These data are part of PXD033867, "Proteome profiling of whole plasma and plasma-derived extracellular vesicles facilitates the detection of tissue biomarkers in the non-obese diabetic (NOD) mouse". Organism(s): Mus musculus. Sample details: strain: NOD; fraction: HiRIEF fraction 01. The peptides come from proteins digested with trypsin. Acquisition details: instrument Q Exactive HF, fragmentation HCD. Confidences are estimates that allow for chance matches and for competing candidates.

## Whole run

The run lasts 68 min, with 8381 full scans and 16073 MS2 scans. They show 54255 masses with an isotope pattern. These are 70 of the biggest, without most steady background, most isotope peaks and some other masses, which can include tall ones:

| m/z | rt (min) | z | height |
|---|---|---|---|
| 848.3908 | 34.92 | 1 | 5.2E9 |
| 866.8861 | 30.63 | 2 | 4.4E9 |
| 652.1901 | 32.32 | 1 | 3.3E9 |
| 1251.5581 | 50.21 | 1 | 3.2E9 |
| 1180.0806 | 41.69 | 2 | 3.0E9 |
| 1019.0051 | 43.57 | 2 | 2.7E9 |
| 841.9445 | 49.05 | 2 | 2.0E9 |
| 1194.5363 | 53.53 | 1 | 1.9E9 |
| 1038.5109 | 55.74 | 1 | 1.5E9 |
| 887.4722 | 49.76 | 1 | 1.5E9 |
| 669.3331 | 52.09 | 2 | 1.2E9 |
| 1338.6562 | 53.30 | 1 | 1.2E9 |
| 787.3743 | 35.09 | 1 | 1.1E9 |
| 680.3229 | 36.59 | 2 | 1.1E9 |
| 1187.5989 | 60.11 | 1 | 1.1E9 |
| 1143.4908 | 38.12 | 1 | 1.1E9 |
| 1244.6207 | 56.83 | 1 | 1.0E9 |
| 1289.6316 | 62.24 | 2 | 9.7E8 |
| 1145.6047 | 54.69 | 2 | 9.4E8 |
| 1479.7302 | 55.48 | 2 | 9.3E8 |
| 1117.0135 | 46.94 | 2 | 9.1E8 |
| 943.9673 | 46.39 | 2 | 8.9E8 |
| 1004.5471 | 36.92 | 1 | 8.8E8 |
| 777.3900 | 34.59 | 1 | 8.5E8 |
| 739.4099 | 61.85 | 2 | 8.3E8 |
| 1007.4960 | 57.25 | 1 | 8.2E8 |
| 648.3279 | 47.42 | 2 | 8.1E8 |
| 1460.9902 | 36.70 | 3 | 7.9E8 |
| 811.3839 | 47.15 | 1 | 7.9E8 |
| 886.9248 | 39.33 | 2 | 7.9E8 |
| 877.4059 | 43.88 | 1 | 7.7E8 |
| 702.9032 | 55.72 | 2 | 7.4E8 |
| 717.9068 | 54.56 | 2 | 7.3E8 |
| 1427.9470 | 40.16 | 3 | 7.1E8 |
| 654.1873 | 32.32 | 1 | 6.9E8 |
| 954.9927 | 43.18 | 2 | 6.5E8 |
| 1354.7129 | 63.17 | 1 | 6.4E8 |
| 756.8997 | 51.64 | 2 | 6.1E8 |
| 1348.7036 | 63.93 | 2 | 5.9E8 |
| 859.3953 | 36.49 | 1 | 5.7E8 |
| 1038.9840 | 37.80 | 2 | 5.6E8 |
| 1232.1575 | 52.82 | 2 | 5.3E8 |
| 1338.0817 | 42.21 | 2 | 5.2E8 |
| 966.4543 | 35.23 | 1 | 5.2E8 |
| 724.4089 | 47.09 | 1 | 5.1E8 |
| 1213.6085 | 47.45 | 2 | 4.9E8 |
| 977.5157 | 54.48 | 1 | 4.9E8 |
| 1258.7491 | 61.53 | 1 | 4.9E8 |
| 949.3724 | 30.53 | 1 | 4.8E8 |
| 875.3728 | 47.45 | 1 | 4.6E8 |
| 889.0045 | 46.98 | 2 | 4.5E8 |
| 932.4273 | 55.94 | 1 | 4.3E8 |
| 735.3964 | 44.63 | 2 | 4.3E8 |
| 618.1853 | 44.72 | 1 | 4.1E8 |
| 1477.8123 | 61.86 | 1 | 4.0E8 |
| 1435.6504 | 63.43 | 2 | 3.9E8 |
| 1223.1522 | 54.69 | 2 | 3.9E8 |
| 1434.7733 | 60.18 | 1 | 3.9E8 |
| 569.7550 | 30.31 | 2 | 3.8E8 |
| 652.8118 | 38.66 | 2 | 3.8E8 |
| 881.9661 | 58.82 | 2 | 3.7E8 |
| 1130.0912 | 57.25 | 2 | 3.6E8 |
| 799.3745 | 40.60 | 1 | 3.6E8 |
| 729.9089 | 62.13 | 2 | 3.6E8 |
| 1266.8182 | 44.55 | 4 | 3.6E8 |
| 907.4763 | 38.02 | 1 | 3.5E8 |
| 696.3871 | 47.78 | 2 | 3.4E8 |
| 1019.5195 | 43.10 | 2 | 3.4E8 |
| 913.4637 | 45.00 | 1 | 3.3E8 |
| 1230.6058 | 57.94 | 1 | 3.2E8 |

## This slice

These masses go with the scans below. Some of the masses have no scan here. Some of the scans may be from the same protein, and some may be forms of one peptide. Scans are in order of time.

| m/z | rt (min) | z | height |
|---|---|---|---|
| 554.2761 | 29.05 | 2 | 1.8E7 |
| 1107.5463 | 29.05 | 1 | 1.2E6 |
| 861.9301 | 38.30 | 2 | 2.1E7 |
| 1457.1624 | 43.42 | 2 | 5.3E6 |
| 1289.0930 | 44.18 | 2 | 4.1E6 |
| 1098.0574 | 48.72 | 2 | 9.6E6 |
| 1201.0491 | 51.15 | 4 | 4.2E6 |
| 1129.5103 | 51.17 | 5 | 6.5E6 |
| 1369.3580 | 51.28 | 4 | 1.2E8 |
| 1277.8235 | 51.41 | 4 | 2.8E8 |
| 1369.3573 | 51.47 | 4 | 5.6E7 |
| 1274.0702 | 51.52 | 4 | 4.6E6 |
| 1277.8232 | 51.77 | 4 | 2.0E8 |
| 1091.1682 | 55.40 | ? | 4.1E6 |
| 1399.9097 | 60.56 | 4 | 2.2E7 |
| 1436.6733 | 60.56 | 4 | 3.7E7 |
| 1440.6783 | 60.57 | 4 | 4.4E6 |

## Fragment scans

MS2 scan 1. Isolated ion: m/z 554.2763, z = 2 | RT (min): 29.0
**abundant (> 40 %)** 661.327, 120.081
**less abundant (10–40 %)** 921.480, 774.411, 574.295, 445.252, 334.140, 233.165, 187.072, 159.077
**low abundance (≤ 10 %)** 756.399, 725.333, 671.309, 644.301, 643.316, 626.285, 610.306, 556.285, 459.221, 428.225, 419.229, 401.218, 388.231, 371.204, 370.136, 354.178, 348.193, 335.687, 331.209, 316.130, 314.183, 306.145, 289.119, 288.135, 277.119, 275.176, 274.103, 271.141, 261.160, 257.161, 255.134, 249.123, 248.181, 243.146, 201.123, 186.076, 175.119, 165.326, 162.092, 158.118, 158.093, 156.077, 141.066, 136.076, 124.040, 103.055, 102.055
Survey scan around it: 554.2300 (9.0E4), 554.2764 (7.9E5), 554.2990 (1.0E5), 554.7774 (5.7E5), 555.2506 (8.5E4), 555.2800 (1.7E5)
Rank 1: GEFLSEGGGVR
Estimated confidence: 99%
Protein: Fibrinogen alpha chain (Fga, E9PV24)
Fragment annotation: y7 661.33 | immonium F 120.08 | y8 774.41 | y5 445.25 | b2 187.07 | y6 574.30 | b3 334.14 | y9 921.48 | int. FL-CO 233.17 | a2 159.08 | y1 175.12 | int. FL 261.16 | y7-H2O 643.32 | y4 388.23 | y7-NH3 644.30 | y5-NH3 428.23 | y8-H2O 756.40 | immonium E 102.06 | y6-H2O 556.29 | int. SEG 274.10 | y1-NH3 158.09 | y3-NH3 314.18 | int. EF 277.12 | y2-NH3 257.16 | b3-H2O 316.13 | a3 306.15 | int. FLS 348.19 | int. LS 201.12 | y4-NH3 371.20 | y3 331.21 | int. GGGV 271.14 | int. EF-CO 249.12

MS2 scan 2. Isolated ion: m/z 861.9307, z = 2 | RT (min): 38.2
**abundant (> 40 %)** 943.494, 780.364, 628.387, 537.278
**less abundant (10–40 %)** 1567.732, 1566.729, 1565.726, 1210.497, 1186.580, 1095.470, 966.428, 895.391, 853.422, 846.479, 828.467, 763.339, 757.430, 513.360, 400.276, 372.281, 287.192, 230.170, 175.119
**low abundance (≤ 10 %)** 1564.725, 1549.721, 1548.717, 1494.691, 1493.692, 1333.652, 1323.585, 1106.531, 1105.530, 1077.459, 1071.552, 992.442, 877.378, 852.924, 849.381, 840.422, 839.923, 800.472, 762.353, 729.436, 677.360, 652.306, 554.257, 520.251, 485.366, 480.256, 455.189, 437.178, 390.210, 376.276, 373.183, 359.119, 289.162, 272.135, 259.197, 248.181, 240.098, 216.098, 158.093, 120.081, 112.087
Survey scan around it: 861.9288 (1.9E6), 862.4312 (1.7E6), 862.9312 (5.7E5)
Rank 1: [TMT6plex]-GLIDEAN[Deamidated]QDFTNR
Estimated confidence: 99%
Protein: Fibrinogen alpha chain (Fga, E9PV24)
Fragment annotation: y6 780.36 | b7 943.49 | y4 537.28 | b4 628.39 | b2 400.28 | b5 757.43 | b9 1186.58 | y9 1095.47 | b6 828.47 | y1 175.12 | b3 513.36 | intact tag 230.17 | y7 895.39 | b1 287.19 | a2 372.28 | p-NH3++ 853.42 | y8 966.43 | y6-NH3 763.34 | y10 1210.50 | y2-NH3 272.14 | p-H2O++ 852.92 | y11 1323.59 | b8 1071.55 | a3 485.37 | immonium F 120.08 | int. TN 216.10 | y6-H2O 762.35 | a5 729.44 | y5 652.31 | y3 390.21 | y1-NH3 158.09 | y4-NH3 520.25 | y2 289.16 | y7-H2O 877.38 | y9-H2O 1077.46 | y3-NH3 373.18 | int. N[Deamidated]QD 359.12 | a6 800.47 | immonium R-NH3 112.09 | a1 259.20 | b10 1333.65

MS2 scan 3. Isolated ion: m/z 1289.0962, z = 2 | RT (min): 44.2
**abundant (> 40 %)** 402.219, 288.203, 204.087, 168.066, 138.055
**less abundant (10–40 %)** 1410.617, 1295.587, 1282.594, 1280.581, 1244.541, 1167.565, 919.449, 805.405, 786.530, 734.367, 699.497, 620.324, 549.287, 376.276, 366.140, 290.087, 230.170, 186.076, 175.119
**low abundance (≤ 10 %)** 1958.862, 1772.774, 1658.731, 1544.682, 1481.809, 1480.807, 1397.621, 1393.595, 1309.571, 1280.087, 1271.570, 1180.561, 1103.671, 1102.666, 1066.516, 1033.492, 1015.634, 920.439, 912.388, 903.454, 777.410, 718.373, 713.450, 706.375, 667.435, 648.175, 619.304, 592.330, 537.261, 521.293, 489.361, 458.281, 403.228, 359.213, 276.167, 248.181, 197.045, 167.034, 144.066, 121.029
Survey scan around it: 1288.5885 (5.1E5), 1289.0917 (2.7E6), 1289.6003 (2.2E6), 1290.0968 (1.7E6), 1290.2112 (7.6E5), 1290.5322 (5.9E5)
Rank 1: [TMT6plex]-GDFANANNFDN[Deamidated]TYGQVSEDLR
Estimated confidence: 99%
Protein: Fibrinogen alpha chain (Fga, E9PV24)
Fragment annotation: y2 288.20 | b2 402.22 | y10 1167.57 | p-NH3++ 1280.58 | b5 734.37 | y11 1282.59 | y1 175.12 | intact tag 230.17 | b10 1295.59 | b4 620.32 | b11 1410.62 | b6 805.41 | b3 549.29 | b7 919.45 | y5 619.30 | b8 1033.49 | y8 903.45 | p-H2O++ 1280.09 | y3 403.23 | b9 1180.56 | a6 777.41 | y9 1066.52 | y12 1397.62 | y6 718.37 | a3 521.29 | b16 1958.86 | a5 706.38 | y15 1772.77 | b11-NH3 1393.60 | y13 1544.68 | y14 1658.73 | a4 592.33

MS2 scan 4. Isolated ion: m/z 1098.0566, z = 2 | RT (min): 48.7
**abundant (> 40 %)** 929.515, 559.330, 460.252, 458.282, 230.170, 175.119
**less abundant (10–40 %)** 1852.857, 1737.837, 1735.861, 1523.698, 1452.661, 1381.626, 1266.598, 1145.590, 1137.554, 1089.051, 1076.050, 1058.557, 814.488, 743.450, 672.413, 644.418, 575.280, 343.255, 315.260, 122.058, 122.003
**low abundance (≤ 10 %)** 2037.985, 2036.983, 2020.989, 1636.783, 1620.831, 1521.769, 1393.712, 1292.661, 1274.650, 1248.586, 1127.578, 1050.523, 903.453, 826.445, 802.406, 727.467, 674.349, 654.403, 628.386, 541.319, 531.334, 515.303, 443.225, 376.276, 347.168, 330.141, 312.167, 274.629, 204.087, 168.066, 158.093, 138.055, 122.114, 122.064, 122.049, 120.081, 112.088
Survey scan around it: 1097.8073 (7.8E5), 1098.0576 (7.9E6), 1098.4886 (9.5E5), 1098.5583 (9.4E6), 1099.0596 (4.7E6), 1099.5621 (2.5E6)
Rank 1: [TMT6plex]-IDTIAADESFTQVDIGDR
Estimated confidence: 99%
Protein: Ephrin type-A receptor 4 (Epha4, Q03137)
Fragment annotation: y4 460.25 | b2 458.28 | y1 175.12 | b7 929.52 | b3 559.33 | intact tag 230.17 | b4 672.41 | b5 743.45 | y11 1266.60 | y14 1523.70 | b1 343.26 | y16 1737.84 | a1 315.26 | y13 1452.66 | b6 814.49 | b14 1735.86 | b8 1058.56 | p-H2O++ 1089.05 | y10 1137.55 | y12 1381.63 | a4 644.42 | y17 1852.86 | y5 575.28 | b9 1145.59 | y3 347.17 | y15 1636.78 | b17 2020.99 | y8 903.45 | b4-H2O 654.40 | b10 1292.66 | a3 531.33 | y3-NH3 330.14 | y9 1050.52 | y6 674.35 | b11 1393.71 | immonium F 120.08 | y7 802.41 | b12 1521.77 | y1-NH3 158.09 | b9-H2O 1127.58 | y4-NH3 443.23 | y11-H2O 1248.59 | b10-H2O 1274.65 | b3-H2O 541.32 | b13 1620.83 | immonium R-NH3 112.09

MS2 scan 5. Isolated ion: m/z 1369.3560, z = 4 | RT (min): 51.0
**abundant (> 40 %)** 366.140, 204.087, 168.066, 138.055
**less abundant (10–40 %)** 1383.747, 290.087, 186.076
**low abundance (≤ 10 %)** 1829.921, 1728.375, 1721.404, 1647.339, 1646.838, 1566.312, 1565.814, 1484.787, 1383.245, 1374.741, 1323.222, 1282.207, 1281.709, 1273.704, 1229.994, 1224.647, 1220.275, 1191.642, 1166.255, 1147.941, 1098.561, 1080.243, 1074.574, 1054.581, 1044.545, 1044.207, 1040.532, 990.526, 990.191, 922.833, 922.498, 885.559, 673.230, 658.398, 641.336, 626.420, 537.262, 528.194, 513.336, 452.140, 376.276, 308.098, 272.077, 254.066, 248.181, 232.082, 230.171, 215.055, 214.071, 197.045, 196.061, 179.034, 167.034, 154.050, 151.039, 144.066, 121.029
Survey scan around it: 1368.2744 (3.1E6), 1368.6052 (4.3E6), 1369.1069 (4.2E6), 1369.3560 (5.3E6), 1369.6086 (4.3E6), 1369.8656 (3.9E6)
Rank 1: unidentified

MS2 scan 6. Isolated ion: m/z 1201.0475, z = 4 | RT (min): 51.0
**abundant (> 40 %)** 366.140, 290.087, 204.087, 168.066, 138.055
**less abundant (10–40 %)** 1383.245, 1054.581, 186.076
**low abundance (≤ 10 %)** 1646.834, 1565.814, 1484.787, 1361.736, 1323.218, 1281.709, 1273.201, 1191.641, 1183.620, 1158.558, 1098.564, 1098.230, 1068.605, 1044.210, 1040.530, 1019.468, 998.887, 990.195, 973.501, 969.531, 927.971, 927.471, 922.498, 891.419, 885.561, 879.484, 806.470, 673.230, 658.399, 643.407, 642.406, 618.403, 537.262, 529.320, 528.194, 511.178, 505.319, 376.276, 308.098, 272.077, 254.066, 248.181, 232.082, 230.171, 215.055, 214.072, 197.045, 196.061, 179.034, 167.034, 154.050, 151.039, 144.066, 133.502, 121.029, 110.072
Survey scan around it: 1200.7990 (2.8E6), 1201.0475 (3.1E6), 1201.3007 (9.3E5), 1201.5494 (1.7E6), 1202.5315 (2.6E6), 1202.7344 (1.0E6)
Rank 1: not identified

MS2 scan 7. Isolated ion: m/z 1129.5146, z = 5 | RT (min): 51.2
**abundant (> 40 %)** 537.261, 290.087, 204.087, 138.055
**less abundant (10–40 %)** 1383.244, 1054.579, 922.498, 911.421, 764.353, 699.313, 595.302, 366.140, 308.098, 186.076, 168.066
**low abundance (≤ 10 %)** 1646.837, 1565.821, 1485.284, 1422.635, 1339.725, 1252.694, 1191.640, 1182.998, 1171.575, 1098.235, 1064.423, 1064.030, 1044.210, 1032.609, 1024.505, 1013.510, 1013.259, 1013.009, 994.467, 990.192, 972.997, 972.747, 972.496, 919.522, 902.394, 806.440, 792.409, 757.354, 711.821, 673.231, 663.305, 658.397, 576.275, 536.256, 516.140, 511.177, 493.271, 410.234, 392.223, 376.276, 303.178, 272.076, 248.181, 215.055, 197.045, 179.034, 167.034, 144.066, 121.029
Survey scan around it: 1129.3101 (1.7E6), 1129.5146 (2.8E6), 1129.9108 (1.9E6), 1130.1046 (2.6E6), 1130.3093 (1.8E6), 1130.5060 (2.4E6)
Rank 1: unidentified

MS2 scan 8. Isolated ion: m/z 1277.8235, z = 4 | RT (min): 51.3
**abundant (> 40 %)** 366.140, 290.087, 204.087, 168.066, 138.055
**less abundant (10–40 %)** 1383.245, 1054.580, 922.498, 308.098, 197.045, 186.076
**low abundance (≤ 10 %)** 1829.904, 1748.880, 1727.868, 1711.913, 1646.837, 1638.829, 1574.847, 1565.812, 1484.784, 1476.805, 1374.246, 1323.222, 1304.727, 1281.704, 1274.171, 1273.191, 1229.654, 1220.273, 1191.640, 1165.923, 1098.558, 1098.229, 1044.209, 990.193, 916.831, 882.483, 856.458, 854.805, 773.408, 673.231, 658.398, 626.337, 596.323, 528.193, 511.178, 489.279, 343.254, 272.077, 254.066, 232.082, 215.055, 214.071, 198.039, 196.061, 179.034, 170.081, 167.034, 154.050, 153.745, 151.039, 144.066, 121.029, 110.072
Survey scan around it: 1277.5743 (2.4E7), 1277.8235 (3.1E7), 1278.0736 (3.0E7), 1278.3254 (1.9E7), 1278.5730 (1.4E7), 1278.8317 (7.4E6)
Rank 1: unknown

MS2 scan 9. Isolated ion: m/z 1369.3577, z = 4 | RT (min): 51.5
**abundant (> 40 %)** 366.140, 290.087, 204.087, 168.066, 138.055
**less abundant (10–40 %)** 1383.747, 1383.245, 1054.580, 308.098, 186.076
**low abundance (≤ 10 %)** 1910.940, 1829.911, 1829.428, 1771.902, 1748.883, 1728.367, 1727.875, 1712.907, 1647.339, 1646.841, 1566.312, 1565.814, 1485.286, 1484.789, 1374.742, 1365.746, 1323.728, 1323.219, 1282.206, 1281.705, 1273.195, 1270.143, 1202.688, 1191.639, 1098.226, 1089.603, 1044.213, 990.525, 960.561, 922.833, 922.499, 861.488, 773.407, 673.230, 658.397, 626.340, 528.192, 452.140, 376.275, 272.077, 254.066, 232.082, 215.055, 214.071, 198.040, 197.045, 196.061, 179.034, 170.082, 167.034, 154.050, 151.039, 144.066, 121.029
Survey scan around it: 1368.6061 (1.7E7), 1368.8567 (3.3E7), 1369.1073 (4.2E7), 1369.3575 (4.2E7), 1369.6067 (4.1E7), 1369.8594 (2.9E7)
Rank 1: [TMT6plex]-LSLDSNNLTALHPALFHNLSR with an N-glycan of about 2910 Da, composition not settled, taking the precursor as the M+2 isotope peak
Estimated confidence: 90%
Protein: Carboxypeptidase N subunit 2 (Cpn2, Q9DBB9)
Fragment annotation: ox HexNAc fragment 138.06 | ox HexNAc 204.09 | ox HexNAc-2H2O 168.07 | ox NeuGc-H2O 290.09 | ox HexHexNAc 366.14 | Y1++ isotope 1383.75 | ox HexNAc-H2O 186.08 | ox NeuGc 308.10 | Y1++ 1383.25 | y9 1054.58 | Y4++ isotope 1647.34 | Y1+++ isotope 922.83 | ox HexNAc fragment 144.07 | Y3++ isotope 1566.31 | b4 658.40 | Y2++ isotope 1485.29 | Y5++ isotope 1728.37 | Y4++ 1646.84 | Y0++ isotope 1282.21 | y10 1191.64 | Y1+++ 922.50 | ox Hex2HexNAc 528.19 | Y3++ 1565.81 | Y2++ 1484.79 | Y0++ 1281.71 | Y4+++ 1098.23 | Y3+++ 1044.21 | y6 773.41 | Y5++ 1727.88 | y5 626.34

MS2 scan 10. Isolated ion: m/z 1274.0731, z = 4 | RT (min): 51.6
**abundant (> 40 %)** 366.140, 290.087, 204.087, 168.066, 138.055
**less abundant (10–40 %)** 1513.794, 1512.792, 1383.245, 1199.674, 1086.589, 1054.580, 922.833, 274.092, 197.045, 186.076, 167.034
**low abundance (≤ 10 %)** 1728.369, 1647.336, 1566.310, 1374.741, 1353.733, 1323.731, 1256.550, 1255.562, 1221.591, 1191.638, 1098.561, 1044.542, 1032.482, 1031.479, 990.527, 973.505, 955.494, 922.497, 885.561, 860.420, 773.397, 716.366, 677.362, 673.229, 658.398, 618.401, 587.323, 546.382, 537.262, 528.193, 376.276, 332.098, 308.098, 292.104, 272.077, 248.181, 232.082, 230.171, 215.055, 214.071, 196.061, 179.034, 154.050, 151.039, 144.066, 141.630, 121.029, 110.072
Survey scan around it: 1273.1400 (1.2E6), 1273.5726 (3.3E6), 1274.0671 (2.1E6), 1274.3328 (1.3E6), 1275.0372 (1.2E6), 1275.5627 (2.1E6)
Rank 1: unknown

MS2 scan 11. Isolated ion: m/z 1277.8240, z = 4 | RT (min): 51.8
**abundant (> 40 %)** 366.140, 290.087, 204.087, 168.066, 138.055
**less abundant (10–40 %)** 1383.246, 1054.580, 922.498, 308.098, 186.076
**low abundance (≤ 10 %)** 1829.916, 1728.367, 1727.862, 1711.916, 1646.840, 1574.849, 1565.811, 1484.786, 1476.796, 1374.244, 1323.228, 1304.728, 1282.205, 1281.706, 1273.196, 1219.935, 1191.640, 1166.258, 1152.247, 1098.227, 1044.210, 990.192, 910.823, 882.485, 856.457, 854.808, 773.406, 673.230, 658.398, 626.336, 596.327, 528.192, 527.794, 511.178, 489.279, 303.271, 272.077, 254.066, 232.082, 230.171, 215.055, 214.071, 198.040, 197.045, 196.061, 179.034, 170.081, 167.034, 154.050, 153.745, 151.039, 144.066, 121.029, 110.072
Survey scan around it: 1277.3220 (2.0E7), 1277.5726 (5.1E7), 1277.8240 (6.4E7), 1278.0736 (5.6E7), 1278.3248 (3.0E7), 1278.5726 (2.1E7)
Rank 1: not identified

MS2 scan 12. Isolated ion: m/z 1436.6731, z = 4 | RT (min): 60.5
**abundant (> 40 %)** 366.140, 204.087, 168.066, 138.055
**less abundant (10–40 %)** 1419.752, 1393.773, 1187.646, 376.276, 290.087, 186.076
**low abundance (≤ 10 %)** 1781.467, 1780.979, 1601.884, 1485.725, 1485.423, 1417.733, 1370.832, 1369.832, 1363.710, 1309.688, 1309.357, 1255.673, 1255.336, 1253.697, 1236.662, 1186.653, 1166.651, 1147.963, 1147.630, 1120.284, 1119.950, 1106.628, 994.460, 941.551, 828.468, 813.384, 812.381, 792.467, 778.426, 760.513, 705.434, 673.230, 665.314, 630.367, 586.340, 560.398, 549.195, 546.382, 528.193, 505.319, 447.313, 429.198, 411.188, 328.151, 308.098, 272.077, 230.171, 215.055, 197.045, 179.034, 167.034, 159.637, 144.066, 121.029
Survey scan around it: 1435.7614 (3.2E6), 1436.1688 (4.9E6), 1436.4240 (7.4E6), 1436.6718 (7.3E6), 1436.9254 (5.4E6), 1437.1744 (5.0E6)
Rank 1: [TMT6plex]-LQDLEITGSPVSNLSAHIFSNLSSLEK[TMT6plex] carrying about 2385 Da of N-glycan of unsettled composition, taking the precursor as the M+1 isotope peak
Estimated confidence: 90%
Protein: Carboxypeptidase N subunit 2 (Cpn2, Q9DBB9)
Fragment annotation: ox HexNAc 204.09 | ox HexNAc fragment 138.06 | ox HexHexNAc 366.14 | ox HexNAc-2H2O 168.07 | ox HexNAc-H2O 186.08 | Y1+++ 1187.65 | y1 376.28 | Y2+++ isotope 1255.67 | ox HexNAc fragment 144.07 | Y3+++ isotope 1309.69 | b3 586.34 | y9 1253.70 | Y0+++ isotope 1120.28 | y2 505.32 | ox Hex2HexNAc 528.19 | intact tag 230.17 | y5 792.47 | y9-NH3 1236.66 | b5 828.47 | b9 1186.65 | y4 705.43 | b6 941.55 | y8 1106.63 | Y2+++ 1255.34 | Y0+++ 1119.95 | Y3+++ 1309.36

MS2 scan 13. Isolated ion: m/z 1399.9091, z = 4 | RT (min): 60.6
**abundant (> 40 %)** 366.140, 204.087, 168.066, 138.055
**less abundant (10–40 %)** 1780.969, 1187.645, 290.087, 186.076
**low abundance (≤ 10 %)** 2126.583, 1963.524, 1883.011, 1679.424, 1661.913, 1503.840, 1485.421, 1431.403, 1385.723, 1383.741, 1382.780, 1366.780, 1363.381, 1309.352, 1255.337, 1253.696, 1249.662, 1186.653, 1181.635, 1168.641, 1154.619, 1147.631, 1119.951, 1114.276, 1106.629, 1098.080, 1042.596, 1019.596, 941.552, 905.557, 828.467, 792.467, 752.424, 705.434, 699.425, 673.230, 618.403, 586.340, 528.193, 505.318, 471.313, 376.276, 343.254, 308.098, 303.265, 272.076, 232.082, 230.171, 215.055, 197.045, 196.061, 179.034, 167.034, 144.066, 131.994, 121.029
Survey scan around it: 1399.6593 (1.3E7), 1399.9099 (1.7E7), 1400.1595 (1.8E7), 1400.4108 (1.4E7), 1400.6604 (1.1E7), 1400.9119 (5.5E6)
Rank 1: unidentified

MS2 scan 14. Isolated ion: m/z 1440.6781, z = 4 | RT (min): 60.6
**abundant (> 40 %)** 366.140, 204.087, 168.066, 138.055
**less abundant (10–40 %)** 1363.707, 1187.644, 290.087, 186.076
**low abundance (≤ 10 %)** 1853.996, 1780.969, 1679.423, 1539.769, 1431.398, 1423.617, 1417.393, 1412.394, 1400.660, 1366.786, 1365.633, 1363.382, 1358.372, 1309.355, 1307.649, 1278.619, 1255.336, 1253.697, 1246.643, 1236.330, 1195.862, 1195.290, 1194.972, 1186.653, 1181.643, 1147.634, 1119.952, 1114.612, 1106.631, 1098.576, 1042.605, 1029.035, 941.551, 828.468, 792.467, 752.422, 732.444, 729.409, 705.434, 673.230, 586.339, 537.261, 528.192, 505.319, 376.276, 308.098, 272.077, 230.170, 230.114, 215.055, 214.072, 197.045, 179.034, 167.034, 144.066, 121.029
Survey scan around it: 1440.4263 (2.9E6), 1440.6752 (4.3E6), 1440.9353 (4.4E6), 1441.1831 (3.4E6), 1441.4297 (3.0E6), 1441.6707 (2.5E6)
Rank 1: no reliable match

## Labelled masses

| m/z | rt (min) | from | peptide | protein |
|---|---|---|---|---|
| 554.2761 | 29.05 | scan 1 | GEFLSEGGGVR | Fga |
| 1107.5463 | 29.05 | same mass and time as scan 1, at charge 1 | GEFLSEGGGVR | Fga |
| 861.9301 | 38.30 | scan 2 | [TMT6plex]-GLIDEAN[Deamidated]QDFTNR | Fga |
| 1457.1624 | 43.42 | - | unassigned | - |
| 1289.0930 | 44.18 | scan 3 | [TMT6plex]-GDFANANNFDN[Deamidated]TYGQVSEDLR | Fga |
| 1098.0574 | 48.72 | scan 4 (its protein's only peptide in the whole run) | [TMT6plex]-IDTIAADESFTQVDIGDR | Epha4 (rests on one peptide) |
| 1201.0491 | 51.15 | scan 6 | unassigned | - |
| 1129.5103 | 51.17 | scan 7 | unassigned | - |
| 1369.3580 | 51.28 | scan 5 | unassigned | - |
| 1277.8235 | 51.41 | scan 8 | unassigned | - |
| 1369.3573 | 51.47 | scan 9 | [TMT6plex]-LSLDSNNLTALHPALFHNLSR with an N-glycan of about 2910 Da, composition not settled, taking the precursor as the M+2 isotope peak | Cpn2 |
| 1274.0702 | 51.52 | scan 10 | unassigned | - |
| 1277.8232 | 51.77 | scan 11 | unassigned | - |
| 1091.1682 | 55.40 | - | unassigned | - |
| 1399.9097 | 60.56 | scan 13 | unassigned | - |
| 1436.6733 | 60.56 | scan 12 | [TMT6plex]-LQDLEITGSPVSNLSAHIFSNLSSLEK[TMT6plex] plus an N-glycan near 2385 Da; its composition is open, taking the precursor as the M+1 isotope peak | Cpn2 |
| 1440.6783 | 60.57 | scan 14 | unassigned | - |

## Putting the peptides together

- Scans 1, 2 and 3: 3 peptides of Fibrinogen alpha chain (Fga, E9PV24). These scans cover residues 26-36, 73-85 and 116-136 of its 789 residues.
- Scans 9 and 12: 2 peptides of Carboxypeptidase N subunit 2 (Cpn2, Q9DBB9). These scans cover residues 99-125 and 342-362 of its 547 residues.